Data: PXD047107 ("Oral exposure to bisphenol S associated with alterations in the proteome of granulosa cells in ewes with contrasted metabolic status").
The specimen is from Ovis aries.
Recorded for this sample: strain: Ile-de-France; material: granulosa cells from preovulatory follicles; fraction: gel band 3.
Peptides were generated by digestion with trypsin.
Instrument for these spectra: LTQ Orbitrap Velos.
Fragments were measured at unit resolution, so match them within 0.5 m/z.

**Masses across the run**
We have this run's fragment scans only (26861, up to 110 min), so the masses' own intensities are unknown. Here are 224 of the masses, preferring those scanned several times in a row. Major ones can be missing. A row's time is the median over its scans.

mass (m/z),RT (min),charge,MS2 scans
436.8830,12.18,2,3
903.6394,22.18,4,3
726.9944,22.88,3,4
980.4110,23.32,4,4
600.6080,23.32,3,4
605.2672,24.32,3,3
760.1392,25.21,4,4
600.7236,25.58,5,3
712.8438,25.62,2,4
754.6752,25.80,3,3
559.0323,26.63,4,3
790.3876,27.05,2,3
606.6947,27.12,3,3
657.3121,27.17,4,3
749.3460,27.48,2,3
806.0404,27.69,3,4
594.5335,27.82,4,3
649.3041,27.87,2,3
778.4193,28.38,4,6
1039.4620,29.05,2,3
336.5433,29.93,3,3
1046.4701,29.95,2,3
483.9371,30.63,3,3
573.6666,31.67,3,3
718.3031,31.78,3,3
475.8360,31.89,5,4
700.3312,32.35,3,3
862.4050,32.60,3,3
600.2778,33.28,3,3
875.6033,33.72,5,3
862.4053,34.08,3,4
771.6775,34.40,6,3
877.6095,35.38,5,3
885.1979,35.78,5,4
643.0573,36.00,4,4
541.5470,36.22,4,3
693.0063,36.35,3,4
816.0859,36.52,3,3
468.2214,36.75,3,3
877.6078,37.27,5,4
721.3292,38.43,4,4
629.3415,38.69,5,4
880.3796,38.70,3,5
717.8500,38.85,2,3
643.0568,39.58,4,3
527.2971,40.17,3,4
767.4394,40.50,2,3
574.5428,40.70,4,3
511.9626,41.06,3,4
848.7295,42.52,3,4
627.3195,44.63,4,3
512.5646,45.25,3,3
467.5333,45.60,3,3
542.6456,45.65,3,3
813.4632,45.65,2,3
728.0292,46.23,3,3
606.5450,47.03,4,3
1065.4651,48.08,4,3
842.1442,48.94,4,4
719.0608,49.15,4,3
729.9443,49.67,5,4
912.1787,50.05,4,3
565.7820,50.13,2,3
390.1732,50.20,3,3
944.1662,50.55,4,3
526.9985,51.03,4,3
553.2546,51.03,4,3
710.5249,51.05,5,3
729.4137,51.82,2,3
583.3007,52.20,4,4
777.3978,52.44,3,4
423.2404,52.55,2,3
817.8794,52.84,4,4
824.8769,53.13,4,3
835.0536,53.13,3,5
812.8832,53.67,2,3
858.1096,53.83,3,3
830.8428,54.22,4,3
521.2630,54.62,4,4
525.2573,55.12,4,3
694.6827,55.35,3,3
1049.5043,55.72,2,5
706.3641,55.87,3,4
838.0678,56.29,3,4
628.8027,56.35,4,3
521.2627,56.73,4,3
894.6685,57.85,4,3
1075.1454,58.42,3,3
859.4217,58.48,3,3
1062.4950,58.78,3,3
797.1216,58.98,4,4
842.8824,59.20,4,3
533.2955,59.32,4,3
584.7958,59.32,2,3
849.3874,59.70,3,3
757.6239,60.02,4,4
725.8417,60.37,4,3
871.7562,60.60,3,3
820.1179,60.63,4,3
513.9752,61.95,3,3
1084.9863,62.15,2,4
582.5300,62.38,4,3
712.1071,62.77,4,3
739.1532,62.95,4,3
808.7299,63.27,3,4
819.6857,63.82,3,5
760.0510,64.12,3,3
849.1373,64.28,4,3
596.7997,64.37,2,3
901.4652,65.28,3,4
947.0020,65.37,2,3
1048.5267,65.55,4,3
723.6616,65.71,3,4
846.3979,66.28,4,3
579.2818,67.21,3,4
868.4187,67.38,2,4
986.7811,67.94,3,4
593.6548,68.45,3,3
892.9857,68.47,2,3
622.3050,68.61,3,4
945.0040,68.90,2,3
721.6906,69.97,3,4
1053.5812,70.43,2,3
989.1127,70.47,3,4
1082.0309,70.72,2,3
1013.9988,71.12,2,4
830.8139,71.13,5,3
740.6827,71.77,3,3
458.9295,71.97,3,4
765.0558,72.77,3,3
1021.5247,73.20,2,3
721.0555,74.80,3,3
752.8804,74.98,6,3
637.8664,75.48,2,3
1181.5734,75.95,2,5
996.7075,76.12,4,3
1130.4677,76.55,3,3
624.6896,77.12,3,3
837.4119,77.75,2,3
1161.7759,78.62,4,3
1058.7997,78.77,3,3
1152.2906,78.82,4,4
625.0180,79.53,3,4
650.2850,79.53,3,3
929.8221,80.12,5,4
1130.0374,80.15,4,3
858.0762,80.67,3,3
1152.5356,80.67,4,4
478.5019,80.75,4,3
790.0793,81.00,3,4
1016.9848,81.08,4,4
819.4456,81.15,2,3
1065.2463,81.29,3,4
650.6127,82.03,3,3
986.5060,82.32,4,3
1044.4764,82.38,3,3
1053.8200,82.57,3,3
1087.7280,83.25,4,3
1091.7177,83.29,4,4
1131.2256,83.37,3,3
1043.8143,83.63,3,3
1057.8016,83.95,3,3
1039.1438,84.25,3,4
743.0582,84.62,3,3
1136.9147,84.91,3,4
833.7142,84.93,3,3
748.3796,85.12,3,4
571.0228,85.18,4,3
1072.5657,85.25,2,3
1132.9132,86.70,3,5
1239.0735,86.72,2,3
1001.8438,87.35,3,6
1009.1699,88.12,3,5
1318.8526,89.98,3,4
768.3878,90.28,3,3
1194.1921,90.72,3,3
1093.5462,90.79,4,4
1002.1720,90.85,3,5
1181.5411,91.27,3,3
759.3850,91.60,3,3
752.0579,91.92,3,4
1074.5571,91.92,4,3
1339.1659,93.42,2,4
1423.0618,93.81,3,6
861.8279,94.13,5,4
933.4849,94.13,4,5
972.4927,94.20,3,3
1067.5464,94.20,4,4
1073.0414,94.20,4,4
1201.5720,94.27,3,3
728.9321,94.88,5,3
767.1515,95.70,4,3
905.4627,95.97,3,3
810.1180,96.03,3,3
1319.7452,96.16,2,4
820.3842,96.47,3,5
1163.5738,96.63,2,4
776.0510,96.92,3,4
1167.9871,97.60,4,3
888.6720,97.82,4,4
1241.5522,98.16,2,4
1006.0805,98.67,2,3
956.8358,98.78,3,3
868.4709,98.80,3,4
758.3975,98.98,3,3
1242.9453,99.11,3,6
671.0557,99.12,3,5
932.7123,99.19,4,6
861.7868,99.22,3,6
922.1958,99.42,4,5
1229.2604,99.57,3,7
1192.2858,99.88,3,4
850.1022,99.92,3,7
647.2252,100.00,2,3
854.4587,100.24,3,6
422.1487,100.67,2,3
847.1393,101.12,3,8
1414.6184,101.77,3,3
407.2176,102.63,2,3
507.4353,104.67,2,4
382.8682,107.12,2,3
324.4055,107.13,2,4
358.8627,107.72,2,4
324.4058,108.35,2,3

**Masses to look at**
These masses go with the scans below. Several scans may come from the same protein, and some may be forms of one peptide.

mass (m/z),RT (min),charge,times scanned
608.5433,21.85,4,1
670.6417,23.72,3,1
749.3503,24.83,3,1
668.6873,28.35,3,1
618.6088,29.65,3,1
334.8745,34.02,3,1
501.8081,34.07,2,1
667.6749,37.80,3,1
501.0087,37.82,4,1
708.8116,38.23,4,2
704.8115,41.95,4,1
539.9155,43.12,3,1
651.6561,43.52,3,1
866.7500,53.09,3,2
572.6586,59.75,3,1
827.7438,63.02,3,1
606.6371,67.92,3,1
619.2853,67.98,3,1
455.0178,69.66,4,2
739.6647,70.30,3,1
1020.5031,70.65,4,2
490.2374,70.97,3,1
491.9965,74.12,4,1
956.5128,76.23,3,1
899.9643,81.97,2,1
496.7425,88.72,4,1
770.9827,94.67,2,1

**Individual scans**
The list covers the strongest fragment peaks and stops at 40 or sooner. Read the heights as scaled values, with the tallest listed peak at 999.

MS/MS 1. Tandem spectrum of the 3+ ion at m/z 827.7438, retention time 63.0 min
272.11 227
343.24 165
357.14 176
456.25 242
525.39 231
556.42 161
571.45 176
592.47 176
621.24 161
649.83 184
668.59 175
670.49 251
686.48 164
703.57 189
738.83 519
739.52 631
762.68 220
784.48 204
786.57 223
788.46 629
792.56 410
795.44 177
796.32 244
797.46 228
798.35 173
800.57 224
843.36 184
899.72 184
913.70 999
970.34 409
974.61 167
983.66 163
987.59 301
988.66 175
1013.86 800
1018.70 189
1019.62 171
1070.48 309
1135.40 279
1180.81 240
Match: VNELSLYSVPEDQSKYVEEPR
Match confidence: good, 90%
Could also be: nothing close
Source protein: Apolipoprotein O (APOO, A0AC11EHK5)
Matched peaks: y15^2 (913.70), y17^2 (1013.86), y13^2 (788.46), y12^2 (738.83), y6 (792.56), y16^2 (970.34), y18^2 (1070.48), b9-18 (987.59), y9 (1135.40), b4 (456.25), b5-18 (525.39), y2 (272.11), b9-18 iso1 (988.66), b3 (343.24)

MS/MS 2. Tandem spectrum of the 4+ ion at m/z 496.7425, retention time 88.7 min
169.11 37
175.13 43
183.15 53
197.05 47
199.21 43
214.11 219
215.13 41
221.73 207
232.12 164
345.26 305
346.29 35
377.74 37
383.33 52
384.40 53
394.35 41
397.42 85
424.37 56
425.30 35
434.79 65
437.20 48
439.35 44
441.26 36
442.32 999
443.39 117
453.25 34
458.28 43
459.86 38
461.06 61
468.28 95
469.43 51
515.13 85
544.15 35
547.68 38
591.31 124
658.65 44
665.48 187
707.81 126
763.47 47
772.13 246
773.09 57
Match: VNPTVFFDIAVDGEPLGR, carrying a calcium ion in place of two protons (+37.947 Da) at an undetermined site
Match confidence: tentative, 40%
Could also be: nothing close
Source protein: Peptidylprolyl isomerase A (PPIA, A0AC11ASR1), if the peptide is right
Matched peaks: y4 (442.32), y3 (345.26), b14^2 (772.13), b2 (214.11), y4^2 (221.73), y2 (232.12), y5-18 (591.31), y4 iso1 (443.39), y4-18 (424.37), b2-17 (197.05), y1 (175.13)

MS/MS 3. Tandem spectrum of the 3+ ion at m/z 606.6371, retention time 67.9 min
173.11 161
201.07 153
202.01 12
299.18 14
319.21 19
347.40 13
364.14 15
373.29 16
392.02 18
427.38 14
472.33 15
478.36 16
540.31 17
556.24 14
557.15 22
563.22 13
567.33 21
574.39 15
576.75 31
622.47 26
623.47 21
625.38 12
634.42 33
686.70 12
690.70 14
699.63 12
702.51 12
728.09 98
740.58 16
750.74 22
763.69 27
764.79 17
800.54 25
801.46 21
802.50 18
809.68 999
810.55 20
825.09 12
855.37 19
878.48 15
Match: SIYGEKFDDENFILK
Match confidence: firm, 99%
Could also be: nothing close
Source protein: Peptidylprolyl isomerase A (PPIA, A0AC11ASR1)
Matched peaks: y13^2 (809.68), a2 (173.11), b2 (201.07), y12^2 (728.09), y5 (634.42), y6 (763.69), y13-18^2 (800.54), y6 iso1 (764.79)

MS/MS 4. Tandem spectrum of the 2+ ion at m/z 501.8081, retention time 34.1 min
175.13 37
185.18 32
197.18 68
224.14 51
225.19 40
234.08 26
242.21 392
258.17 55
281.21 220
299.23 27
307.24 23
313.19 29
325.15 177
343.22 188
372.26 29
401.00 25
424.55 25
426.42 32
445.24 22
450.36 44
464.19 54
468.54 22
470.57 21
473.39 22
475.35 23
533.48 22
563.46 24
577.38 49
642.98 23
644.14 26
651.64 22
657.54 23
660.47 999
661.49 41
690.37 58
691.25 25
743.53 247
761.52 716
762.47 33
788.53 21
Match: LKTPIQFR
Match confidence: firm, 99%
Could also be: nothing close
Source protein: Coagulation factor X (F10, A0AC11E440)
Matched peaks: y5 (660.47), y6 (761.52), b2 (242.21), y6-18 (743.53), b3 (343.22), b3-18 (325.15), b2-18 (224.14), y3 (450.36), y5 iso1 (661.49), y1 (175.13), y6 iso1 (762.47), y4 (563.46)

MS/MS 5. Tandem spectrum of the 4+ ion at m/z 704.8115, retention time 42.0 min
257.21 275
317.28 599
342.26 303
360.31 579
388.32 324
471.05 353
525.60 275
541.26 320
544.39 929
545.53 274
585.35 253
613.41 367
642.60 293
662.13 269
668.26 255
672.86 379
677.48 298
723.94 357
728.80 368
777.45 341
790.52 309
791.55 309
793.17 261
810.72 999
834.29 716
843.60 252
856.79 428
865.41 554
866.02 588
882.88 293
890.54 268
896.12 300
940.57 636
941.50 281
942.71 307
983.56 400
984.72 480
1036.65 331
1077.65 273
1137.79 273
Match: MGQAGSTISNSHAQPFDFPDDHQNSK
Match confidence: firm, 99%
Could also be: nothing close
Source protein: Gap junction protein alpha 1 (GJA1, A0AC11DBT1)
Matched peaks: y22^3 (810.72), y9^2 (544.39), y23^3 (834.29), y8 (940.57), b3 (317.28), b17^2 (865.41), y19^3 (728.80), y5 (613.41), y12^2 (723.94), y8^2 (471.05), b4 (388.32), y25^3 (896.12), y8 iso1 (941.50), y17^3 (662.13), y7 (843.60)

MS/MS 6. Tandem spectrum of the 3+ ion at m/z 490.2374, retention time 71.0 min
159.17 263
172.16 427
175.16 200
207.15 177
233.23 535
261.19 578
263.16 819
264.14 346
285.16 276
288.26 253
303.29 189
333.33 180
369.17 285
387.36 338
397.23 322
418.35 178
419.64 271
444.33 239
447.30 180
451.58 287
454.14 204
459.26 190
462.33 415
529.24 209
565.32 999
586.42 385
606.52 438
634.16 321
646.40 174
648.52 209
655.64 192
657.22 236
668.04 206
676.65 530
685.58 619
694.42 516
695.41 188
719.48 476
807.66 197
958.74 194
Match: unassigned

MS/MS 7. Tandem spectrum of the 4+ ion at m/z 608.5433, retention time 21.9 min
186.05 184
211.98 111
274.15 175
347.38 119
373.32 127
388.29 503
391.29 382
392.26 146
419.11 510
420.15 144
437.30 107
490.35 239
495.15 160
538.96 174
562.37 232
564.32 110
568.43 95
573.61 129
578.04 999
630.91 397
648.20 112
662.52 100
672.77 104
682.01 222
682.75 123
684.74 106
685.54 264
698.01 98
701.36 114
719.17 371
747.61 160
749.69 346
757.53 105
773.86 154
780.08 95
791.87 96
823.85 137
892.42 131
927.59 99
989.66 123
Match: GKSDPYHTTTGPLSPSKD[+14.0157]C[+57.0215]GSPK
Match confidence: tentative, 50%
Could also be: GKSDPYHTTTGPLSPSK[+14.0157]DC[+57.0215]GSPK - speculative, 20%; GKSDPYHTTTGPLSPSKDC[+57.0215]GSPK[+14.0157] - speculative, 10%
Source protein: Gap junction protein alpha 1 (GJA1, A0AC11DBT1), if the peptide is right
Matched peaks, assuming the first: y4 or b4 (388.29), y21^3 (749.69), b2 (186.05), y10^2 (538.96), y15^2 (773.86), y16^2 (823.85), y8 (892.42), b11^2 (573.61), y9 (989.66), b20^3 (701.36), b6 (648.20), b11-18^2 (564.32), y13^2 (672.77)

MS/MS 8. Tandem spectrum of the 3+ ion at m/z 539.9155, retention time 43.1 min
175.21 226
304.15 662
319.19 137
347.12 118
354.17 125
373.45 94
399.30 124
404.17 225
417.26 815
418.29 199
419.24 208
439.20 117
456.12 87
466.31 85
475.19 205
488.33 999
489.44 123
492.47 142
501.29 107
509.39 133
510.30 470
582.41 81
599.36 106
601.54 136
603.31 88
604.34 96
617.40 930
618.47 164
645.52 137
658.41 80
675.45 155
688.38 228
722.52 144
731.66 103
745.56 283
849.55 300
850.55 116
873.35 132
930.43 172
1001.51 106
Match: MTAGGQAEGAGADPASAR
Match confidence: tentative, 50%
Could also be: nothing close
Source protein: 17beta-estradiol 17-dehydrogenase (JEQ12_008852, A0A836D4V4), if the peptide is right
Matched peaks: b7 (617.40), b3 (304.15), y1 (175.21), y4 (404.17), b7 iso1 (618.47), b17^2 (722.52), y5 or y11^2 (501.29), y11 (1001.51), b11^2 (466.31)

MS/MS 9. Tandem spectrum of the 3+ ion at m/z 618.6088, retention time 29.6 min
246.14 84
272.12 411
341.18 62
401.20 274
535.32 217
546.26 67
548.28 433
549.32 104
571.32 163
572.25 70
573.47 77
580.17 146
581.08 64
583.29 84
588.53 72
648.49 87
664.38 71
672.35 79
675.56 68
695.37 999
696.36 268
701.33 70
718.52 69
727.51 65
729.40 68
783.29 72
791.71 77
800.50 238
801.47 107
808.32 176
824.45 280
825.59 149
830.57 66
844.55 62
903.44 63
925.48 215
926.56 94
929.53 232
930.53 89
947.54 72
Match: VSHQGYGAETEFM[+15.9949]EPR
Match confidence: firm, 99%
Could also be: nothing close
Source protein: Uncharacterized protein (LRPAP1, A0AC11C621)
Matched peaks: y5 (695.37), y4 (548.28), y2 (272.12), y6 (824.45), y5 iso1 (696.36), b8 (800.50), b9 (929.53), y7 (925.48), b11-18^2 (571.32), y6 iso1 (825.59), b8 iso1 (801.47), y4 iso1 (549.32), y7 iso1 (926.56), b9 iso1 (930.53), b6 (672.35), y11-18^2 (664.38), b13-18^2 (718.52), b7 (729.40), b13^2 (727.51)

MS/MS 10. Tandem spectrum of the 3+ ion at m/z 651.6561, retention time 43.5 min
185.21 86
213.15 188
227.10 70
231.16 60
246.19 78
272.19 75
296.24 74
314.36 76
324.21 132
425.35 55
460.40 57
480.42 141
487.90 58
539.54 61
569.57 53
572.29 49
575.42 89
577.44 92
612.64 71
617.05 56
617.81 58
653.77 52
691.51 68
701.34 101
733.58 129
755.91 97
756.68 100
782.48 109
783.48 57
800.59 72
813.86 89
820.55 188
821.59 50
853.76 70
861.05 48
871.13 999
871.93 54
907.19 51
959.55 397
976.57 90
Match: VLTEEDIGHPETGDAITR
Match confidence: firm, 99%
Could also be: nothing close
Source protein: Farnesyl diphosphate synthase (FDPS, A0AC11BIE0)
Matched peaks: y16^2 (871.13), y9 (959.55), b2 (213.15), y15^2 (820.55), y9^2 (480.42), y7 (733.58), b7-18 (782.48), y14^2 (755.91), y11^2 (577.44), b9-18 (976.57), y5 (575.42), a2 (185.21), b3 (314.36), b3-18 (296.24), b7 (800.59), y13^2 (691.51), b7-18 iso1 (783.48), y4 (460.40), b4-18 (425.35), b5 (572.29)

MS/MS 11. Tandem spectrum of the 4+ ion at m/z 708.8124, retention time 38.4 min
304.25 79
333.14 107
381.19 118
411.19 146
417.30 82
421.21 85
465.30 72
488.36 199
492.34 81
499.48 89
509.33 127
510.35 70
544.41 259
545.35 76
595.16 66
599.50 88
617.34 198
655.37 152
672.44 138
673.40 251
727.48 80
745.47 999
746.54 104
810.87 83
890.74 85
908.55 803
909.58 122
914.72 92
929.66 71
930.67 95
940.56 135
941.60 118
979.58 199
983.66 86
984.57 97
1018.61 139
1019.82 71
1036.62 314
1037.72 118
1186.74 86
Against scan 5, this peptide measures about 16.00 Da heavier. Shared peaks include scan 5's y8 and y9^2. Shifted by that mass: scan 5's b3 to 333.14.
Match: M[+15.9949]GQAGSTISNSHAQPFDFPDDHQNSK
Match confidence: tentative, 60%
Could also be: nothing close
Source protein: Gap junction protein alpha 1 (GJA1, A0AC11DBT1), if the peptide is right
Matched peaks: b8-17 (745.47), y9^2 (544.41), y8 (940.56), b3 (333.14), b8-17 iso1 (746.54), y17-18^2 (983.66), y21^2 (1186.74)

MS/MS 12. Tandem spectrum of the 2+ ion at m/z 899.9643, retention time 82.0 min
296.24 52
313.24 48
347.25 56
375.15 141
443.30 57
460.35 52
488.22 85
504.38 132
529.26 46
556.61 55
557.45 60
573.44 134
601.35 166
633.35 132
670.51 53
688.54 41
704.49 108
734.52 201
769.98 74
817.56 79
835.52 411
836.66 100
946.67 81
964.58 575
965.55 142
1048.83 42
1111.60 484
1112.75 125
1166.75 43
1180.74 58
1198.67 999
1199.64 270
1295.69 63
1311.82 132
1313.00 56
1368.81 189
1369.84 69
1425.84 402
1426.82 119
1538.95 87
Match: LFIGGLSFETTEESLR
Match confidence: firm, 99%
Could also be: nothing close
Source protein: Heterogeneous nuclear ribonucleoproteins A2/B1 (JEQ12_015600, A0A6P3TRD9)
Matched peaks: y10 (1198.67), y8 (964.58), y9 (1111.60), y7 or b8 (835.52), y13 (1425.84), y10 iso1 (1199.64), y6 (734.52), y12 (1368.81), b6 (601.35), y8 iso1 (965.55), y3 (375.15), a6 (573.44), y4 (504.38), y5 (633.35), y11 (1311.82), y9 iso1 (1112.75), y13 iso1 (1426.82), y13-18^2 (704.49), y14 (1538.95), b5 (488.22), b9-18 (946.67), y14^2 (769.98), y12 iso1 (1369.84), b12 (1295.69), y10-18 (1180.74), y11 iso1 (1313.00), y9^2 (556.61), b7-18 (670.51), a5 (460.35), b11 (1166.75), b7 (688.54)

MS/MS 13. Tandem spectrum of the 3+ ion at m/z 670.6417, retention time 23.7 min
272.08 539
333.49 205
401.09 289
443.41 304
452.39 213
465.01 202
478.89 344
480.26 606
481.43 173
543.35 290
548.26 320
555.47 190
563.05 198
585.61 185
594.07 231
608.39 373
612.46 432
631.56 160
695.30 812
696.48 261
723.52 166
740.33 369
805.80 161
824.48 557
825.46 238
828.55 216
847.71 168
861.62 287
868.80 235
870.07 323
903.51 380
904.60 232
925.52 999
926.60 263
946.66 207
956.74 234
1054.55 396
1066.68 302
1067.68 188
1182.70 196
Against scan 9, this peptide measures about 156.10 Da heavier. Recurring here: that scan's y2, y4, y5, y6 and y7. Moved by the same mass, divided by the ion's charge: that scan's b6 to 828.55 (b7 here), b8 to 956.74 (b9 here), b13^2 to 805.80 (b14^2 here).
Match: RVSHQGYGAETEFM[+15.9949]EPR
Match confidence: firm, 99%
Could also be: nothing close
Source protein: Uncharacterized protein (LRPAP1, A0AC11C621)
Matched peaks: y7 (925.52), y5 (695.30), b4 (480.26), y6 (824.48), y2 (272.08), y8 (1054.55), b5 (608.39), b9^2 (478.89), b15^2 (870.07), y4 (548.26), b8^2 (443.41), b10^2 (543.35), y3 (401.09), y7 iso1 (926.60), y5 iso1 (696.48), y6 iso1 (825.46), b9 (956.74), b11^2 (594.07), b7 (828.55), a4 (452.39), b6^2 (333.49), y10 (1182.70), b4 iso1 (481.43), b14^2 (805.80)

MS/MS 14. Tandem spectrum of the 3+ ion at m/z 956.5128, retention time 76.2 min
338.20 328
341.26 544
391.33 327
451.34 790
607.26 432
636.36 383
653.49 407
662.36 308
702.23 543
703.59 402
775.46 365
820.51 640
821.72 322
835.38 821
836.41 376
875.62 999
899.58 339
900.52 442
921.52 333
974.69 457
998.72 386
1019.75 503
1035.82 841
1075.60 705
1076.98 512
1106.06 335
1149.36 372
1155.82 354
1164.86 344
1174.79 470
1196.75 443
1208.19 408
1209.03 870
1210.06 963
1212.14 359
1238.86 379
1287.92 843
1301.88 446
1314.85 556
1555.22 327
Match: VAVAIPDRPPDAVLTDTTSLNQAALYR
Match confidence: good, 90%
Could also be: nothing close
Source protein: Hydroxysteroid 17-beta dehydrogenase 4 (HSD17B4, A0AC11B6N8)
Matched peaks: b24^2 (1209.03), y9 (1035.82), y7 (835.38), y3 (451.34), b4 (341.26), b13 (1301.88), y7 iso1 (836.41), y2 (338.20)

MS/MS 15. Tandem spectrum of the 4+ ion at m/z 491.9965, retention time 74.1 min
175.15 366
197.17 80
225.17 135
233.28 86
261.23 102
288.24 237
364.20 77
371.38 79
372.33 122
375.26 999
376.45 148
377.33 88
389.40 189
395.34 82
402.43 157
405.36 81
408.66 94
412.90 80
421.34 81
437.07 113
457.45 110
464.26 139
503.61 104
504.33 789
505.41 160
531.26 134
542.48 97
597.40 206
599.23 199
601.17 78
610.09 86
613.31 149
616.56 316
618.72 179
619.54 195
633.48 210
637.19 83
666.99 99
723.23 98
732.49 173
Match: no reliable match

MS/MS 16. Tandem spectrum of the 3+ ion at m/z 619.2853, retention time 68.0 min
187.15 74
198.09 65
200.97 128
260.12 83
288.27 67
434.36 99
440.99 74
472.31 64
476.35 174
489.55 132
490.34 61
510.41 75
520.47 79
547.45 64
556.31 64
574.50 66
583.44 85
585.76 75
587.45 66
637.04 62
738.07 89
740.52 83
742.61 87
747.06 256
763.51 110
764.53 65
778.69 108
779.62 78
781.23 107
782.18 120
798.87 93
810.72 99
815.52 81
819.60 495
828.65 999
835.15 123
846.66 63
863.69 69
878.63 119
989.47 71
Compared with scan 3, this peptide measures about 37.94 Da heavier. The peaks in common include that scan's b2 and y6. Shifted by that mass, divided by the ion's charge: scan 3's y12^2 to 747.06, y13^2 to 828.65.
Match: SIYGEKFDDENFILK and a calcium ion in place of two protons (+37.947 Da), position not fixed by the fragments
Match confidence: good, 90%
Could also be: nothing close
Source protein: Peptidylprolyl isomerase A (PPIA, A0AC11ASR1)
Matched peaks: y13^2 (828.65), y13-18^2 (819.60), y12^2 (747.06), b2 (200.97), y7 (878.63), y6 (763.51), b13^2 (798.87), y12-18^2 (738.07), b12^2 (742.61), y2 (260.12), y4 (520.47), y3^2 (187.15), y6 iso1 (764.53), b9^2 (547.45)

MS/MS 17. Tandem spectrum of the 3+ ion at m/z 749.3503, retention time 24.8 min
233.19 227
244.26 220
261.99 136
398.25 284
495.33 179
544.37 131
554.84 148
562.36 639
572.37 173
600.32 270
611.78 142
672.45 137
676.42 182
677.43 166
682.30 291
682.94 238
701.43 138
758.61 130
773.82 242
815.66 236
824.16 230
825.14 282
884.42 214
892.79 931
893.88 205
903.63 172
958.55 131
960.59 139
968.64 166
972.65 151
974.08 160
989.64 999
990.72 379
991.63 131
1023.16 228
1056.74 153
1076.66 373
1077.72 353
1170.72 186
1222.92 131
Match: SDPYHTTTGPLSPSKDC[+71.0371]GSPK
Match confidence: fair, 70%
Could also be: nothing close
Source protein: Gap junction protein alpha 1 (GJA1, A0AC11DBT1), if the peptide is right
Matched peaks: y9 (989.64), y17^2 (892.79), y5 (562.36), y9 iso1 (990.72), y10 (1076.66), y19^3 (682.30), b5 (600.32), y15^2 (773.82), y16^2 (824.16), y2 (244.26), b11 (1170.72), y9^2 (495.33), a5 (572.37), b8 (903.63), y6 (677.43), y18^2 (974.08), y9-17 (972.65), b9 (960.59), b6 (701.43), y13^2 (672.45), y5-18 (544.37), b18^2 (958.55)

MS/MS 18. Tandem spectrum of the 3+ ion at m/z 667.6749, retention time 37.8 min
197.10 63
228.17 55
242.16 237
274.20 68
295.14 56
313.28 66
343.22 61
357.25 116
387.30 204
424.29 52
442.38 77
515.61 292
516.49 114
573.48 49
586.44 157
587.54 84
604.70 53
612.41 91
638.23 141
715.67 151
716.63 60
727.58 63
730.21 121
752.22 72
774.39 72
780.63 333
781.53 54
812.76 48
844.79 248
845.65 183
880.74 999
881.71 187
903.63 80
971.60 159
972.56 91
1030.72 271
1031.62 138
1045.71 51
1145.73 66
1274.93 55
Match: LKAEGLDEDGEEEAKLVR
Match confidence: firm, 99%
Could also be: nothing close
Source protein: Uncharacterized protein (LRPAP1, A0AC11C621)
Matched peaks: y16^2 (880.74), y14^2 (780.63), y4 (515.61), y9 (1030.72), y7 or y15^2 (844.79), b2 (242.16), y3 (387.30), b9 (971.60), y5 (586.44), y6 (715.67), y11^2 (638.23), y9 iso1 (1031.62), y4 iso1 (516.49), b9 iso1 (972.56), b6 (612.41), b4 (442.38), y13^2 (752.22), y2 (274.20), y10 (1145.73), b3 (313.28), b7 (727.58), y6 iso1 (716.63), y11 (1274.93), b4-18 (424.29), y10^2 (573.48)

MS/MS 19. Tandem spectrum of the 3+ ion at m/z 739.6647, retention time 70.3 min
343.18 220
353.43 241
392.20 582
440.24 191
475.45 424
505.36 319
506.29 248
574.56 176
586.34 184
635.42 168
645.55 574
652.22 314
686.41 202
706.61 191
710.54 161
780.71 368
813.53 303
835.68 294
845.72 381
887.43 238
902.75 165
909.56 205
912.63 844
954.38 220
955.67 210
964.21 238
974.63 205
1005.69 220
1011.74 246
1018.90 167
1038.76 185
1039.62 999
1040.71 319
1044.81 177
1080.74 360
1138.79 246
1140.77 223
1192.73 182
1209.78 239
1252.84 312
Match: no confident match

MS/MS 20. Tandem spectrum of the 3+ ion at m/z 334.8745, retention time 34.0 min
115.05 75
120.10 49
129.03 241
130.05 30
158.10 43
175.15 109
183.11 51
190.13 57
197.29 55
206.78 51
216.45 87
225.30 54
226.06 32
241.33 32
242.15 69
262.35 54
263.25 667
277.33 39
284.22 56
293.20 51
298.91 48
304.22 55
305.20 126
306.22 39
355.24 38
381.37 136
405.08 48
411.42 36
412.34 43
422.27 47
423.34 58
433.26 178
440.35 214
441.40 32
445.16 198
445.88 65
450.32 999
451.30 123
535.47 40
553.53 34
Same neutral mass as scan 4, in a different charge state and at about the same time. Shared peaks include that scan's b2, y1 and y3.
Match: LKTPIQFR
Match confidence: firm, 98%
Could also be: nothing close
Source protein: Coagulation factor X (F10, A0AC11E440)
Matched peaks: y3 (450.32), b4 (440.35), y7^2 (445.16), y3-17 (433.26), y6^2 (381.37), y2-17 (305.20), y3 iso1 (451.30), y1 (175.15), b2 (242.15), Imm-F (120.10), b5 (553.53), b4 iso1 (441.40)

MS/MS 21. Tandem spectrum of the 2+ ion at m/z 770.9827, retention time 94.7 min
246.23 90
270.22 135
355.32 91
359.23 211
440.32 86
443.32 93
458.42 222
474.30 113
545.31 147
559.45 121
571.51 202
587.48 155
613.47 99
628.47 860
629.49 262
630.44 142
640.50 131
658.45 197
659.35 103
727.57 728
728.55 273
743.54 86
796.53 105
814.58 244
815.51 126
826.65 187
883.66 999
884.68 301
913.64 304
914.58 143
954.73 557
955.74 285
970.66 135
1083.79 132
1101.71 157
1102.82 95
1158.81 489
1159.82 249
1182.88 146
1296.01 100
Match: LGVIGFAGVVGLVLAR
Match confidence: firm, 99%
Could also be: nothing close
Source protein: Apolipoprotein O (APOO, A0AC11EHK5)
Matched peaks: y9 (883.66), y6 (628.47), y7 (727.57), y10 (954.73), y12 (1158.81), b10 (913.64), y9 iso1 (884.68), y10 iso1 (955.74), y7 iso1 (728.55), y6 iso1 (629.49), y12 iso1 (1159.82), b9 (814.58), y4 (458.42), y3 (359.23), y5 (571.51), b7 (658.45), y8 (826.65), y11 (1101.71), b6 (587.48), b13 (1182.88), b10 iso1 (914.58), b11 (970.66), b3 (270.22), b12 (1083.79), b7-18 (640.50), b9 iso1 (815.51), a6 (559.45), b9-18 (796.53), b7 iso1 (659.35), b14 (1296.01), y11 iso1 (1102.82), a4 (355.32), y2 (246.23), b5 (440.32)

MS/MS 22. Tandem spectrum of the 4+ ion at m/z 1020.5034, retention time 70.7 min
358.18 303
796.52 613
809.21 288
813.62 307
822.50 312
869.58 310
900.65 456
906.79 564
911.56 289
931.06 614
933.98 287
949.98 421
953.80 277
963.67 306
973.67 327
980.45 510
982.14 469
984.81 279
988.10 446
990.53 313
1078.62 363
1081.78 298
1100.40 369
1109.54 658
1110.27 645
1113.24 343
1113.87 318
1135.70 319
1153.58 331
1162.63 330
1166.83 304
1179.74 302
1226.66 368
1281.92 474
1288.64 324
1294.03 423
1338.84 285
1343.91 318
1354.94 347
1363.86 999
Match: FAHTNIESLVNKYDDDGEGITLFRPSHLTNKFEDR
Match confidence: good, 90%
Could also be: nothing close
Source protein: Protein disulfide isomerase family A member 3 (PDIA3, A0AC11CY82)
Matched peaks: y19^2 (1109.54), b20^2 (1110.27), y22^2 (1281.92), b8 (900.65), b11 (1226.66), b12 (1354.94), y11 (1343.91), b7 (813.62), y20^2 (1166.83)

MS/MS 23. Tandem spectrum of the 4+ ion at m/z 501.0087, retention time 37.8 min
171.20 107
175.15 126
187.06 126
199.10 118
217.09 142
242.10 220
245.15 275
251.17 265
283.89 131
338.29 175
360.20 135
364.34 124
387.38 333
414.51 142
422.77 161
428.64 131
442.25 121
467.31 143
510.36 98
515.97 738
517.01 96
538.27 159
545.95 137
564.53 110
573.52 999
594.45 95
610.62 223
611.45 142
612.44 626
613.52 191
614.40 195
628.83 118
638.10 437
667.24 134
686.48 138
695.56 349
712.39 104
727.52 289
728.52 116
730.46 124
Same neutral mass as scan 18, in a different charge state and at about the same time. Shared peaks include that scan's b2, b4, b6, b7, y3, y10^2 and y11^2.
Match: LKAEGLDEDGEEEAKLVR
Match confidence: firm, 99%
Could also be: nothing close
Source protein: Uncharacterized protein (LRPAP1, A0AC11C621)
Matched peaks: y10^2 (573.52), y9^2 (515.97), b6 (612.44), y11^2 (638.10), y12^2 (695.56), y3 (387.38), b7 (727.52), b2 (242.10), b6 iso1 (613.52), y1 (175.15), b7^2 (364.34), b4 (442.25), b7 iso1 (728.52), b6-18 (594.45)

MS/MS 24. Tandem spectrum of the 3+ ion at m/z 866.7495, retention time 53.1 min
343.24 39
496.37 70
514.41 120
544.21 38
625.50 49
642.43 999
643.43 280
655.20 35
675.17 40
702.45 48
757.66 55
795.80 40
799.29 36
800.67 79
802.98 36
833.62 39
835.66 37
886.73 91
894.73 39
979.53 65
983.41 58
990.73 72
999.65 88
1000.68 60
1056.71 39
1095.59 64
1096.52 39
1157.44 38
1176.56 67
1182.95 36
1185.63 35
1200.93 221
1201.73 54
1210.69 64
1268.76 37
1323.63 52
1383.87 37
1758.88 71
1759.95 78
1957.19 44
Match: VVSSNFIDHGPDDESLEDPRLEK
Match confidence: firm, 99%
Could also be: nothing close
Source protein: Uncharacterized protein (LRPAP1, A0AC11C621)
Matched peaks: y5 (642.43), y5 iso1 (643.43), y21^2 (1200.93), y7 (886.73), y8 or b9 (999.65), y17^2 (983.41), y6 (757.66), y5-17 (625.50), b18 (1957.19), y9^2 (544.21), y20^2 (1157.44), b12 (1268.76), b13 (1383.87)

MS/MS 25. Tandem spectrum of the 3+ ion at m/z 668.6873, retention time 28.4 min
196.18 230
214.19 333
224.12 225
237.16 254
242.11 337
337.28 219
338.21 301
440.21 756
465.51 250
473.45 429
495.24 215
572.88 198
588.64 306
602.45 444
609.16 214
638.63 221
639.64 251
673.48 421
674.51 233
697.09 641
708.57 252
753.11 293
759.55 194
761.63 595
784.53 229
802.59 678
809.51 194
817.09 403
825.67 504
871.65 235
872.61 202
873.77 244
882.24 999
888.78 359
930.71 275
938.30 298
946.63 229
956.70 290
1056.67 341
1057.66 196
Match: QILQENYGQKEAEKVAR
Match confidence: firm, 99%
Could also be: nothing close
Source protein: Farnesyl diphosphate synthase (FDPS, A0AC11BIE0)
Matched peaks: y15^2 (882.24), y7 (802.59), y12^2 (697.09), y13^2 (761.63), y14^2 (825.67), y5 (602.45), y4 (473.45), y6 (673.48), a2 (214.19), y15^3 (588.64), y8 (930.71), y6 iso1 (674.51), y7-18 (784.53), b8 (946.63), b3-18 or y6^2 (337.28)

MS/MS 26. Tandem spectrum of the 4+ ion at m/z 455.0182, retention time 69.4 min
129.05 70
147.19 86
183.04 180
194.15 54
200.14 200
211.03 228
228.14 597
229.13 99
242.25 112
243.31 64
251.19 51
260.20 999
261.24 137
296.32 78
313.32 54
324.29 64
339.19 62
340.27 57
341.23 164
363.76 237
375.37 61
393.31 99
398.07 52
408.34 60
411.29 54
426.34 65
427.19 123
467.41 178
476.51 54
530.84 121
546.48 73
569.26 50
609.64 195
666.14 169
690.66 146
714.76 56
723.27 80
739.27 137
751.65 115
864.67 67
Match: LNLPPLKLSDLHTDLK
Match confidence: firm, 99%
Could also be: nothing close
Source protein: Uncharacterized protein (LRPAP1, A0AC11C621)
Matched peaks: y2 (260.20), b2 (228.14), y6^2 (363.76), b2-17 (211.03), a2 (200.14), b3 (341.23), y12^2 (690.66), y13^2 (739.27), y14^3 (530.84), y2-18 (242.25), y1 (147.19), b10^2 (546.48), y1-18 (129.05), b3-17 (324.29), y3 (375.37), a3 (313.32)

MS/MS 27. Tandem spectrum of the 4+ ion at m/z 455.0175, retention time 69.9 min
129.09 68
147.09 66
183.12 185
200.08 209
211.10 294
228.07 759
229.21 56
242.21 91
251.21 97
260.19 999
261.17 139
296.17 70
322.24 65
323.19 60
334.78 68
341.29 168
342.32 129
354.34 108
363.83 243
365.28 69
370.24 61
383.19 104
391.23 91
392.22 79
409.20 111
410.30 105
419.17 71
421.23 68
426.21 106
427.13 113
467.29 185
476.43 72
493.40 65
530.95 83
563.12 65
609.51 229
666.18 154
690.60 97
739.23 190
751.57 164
The same precursor as scan 26. Recurring here: scan 26's b2, b3, y1, y2, y6^2, y12^2, y13^2 and y14^3.
Match: LNLPPLKLSDLHTDLK
Match confidence: firm, 99%
Could also be: nothing close
Source protein: Uncharacterized protein (LRPAP1, A0AC11C621)
Matched peaks: y2 (260.19), b2 (228.07), b2-17 (211.10), y6^2 (363.83), a2 (200.08), y13^2 (739.23), b3 (341.29), y12^2 (690.60), y2-18 (242.21), y14^3 (530.95), y4 (476.43), y1-18 (129.09), y1 (147.09)

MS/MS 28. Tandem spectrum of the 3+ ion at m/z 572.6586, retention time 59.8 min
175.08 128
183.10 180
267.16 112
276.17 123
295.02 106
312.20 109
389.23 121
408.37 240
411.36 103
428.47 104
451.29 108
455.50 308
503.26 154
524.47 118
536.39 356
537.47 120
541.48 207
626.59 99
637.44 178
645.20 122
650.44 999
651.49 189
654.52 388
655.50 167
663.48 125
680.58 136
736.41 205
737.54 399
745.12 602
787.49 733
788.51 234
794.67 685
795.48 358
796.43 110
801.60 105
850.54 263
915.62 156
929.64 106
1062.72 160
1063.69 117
Match: KVEALIFQHNFLTR
Match confidence: firm, 99%
Could also be: nothing close
Source protein: Angiotensinogen (AGT, P20757)
Matched peaks: y5 (650.44), y6 (787.49), y13^2 (794.67), y12^2 (745.12), b6 (654.52), y4 (536.39), y6 iso1 (788.51), b5 (541.48), y5 iso1 (651.49), b6-17 (637.44), b6 iso1 (655.50), y8 (1062.72), y7 (915.62), y11^2 (680.58), y1 (175.08), y2 (276.17), y10^2 (645.20), y3 (389.23), y4 iso1 (537.47), y8 iso1 (1063.69), b8 (929.64), b7 (801.60), b4 (428.47), b4-17 (411.36), a6 (626.59)

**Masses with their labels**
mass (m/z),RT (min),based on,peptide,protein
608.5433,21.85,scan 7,GKSDPYHTTTGPLSPSKD[+14.0157]C[+57.0215]GSPK (only a guess),"GJA1, if the peptide is right"
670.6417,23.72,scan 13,RVSHQGYGAETEFM[+15.9949]EPR,LRPAP1
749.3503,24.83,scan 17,SDPYHTTTGPLSPSKDC[+71.0371]GSPK (uncertain),"GJA1, if the peptide is right"
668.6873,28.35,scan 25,QILQENYGQKEAEKVAR,FDPS
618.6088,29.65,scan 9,VSHQGYGAETEFM[+15.9949]EPR,LRPAP1
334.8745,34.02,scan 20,LKTPIQFR,F10
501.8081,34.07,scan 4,LKTPIQFR,F10
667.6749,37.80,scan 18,LKAEGLDEDGEEEAKLVR,LRPAP1
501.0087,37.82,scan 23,LKAEGLDEDGEEEAKLVR,LRPAP1
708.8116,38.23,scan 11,M[+15.9949]GQAGSTISNSHAQPFDFPDDHQNSK (uncertain),"GJA1, if the peptide is right"
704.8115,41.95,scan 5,MGQAGSTISNSHAQPFDFPDDHQNSK,GJA1
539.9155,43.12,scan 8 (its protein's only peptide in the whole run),MTAGGQAEGAGADPASAR (only a guess),"17beta-estradiol 17-dehydrogenase (A0A836D4V4), if the peptide is right (rests on one peptide)"
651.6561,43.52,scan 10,VLTEEDIGHPETGDAITR,FDPS
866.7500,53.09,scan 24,VVSSNFIDHGPDDESLEDPRLEK,LRPAP1
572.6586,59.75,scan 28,KVEALIFQHNFLTR,AGT
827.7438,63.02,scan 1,VNELSLYSVPEDQSKYVEEPR,APOO
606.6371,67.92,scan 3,SIYGEKFDDENFILK,PPIA
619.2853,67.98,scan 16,"SIYGEKFDDENFILK plus a calcium ion in place of two protons (+37.947 Da), site not determined",PPIA
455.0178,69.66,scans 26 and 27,LNLPPLKLSDLHTDLK,LRPAP1
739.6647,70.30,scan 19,no label,-
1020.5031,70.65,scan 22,FAHTNIESLVNKYDDDGEGITLFRPSHLTNKFEDR,PDIA3
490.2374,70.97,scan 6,no label,-
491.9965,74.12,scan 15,no label,-
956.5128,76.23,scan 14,VAVAIPDRPPDAVLTDTTSLNQAALYR,HSD17B4
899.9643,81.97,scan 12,LFIGGLSFETTEESLR,Heterogeneous nuclear ribonucleoproteins A2/B1 (A0A6P3TRD9)
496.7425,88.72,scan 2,VNPTVFFDIAVDGEPLGR with a calcium ion in place of two protons (+37.947 Da); the site is not settled (only a guess),"PPIA, if the peptide is right"
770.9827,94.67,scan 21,LGVIGFAGVVGLVLAR,APOO

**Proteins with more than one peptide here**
- Scans 1 and 21: 2 peptides of Apolipoprotein O (APOO, A0AC11EHK5). These scans cover residues 37-57 and 114-129 of its 274 residues.
- Scans 9, 13, 18, 23, 24, 26 and 27: 5 peptides of Uncharacterized protein (LRPAP1, A0AC11C621). These scans cover residues 76-91, 103-120, 139-161 and 248-264 of its 473 residues.
- Scans 10 and 25: 2 peptides of Farnesyl diphosphate synthase (FDPS, A0AC11BIE0). These scans cover residues 88-105 and 345-361 of its 414 residues.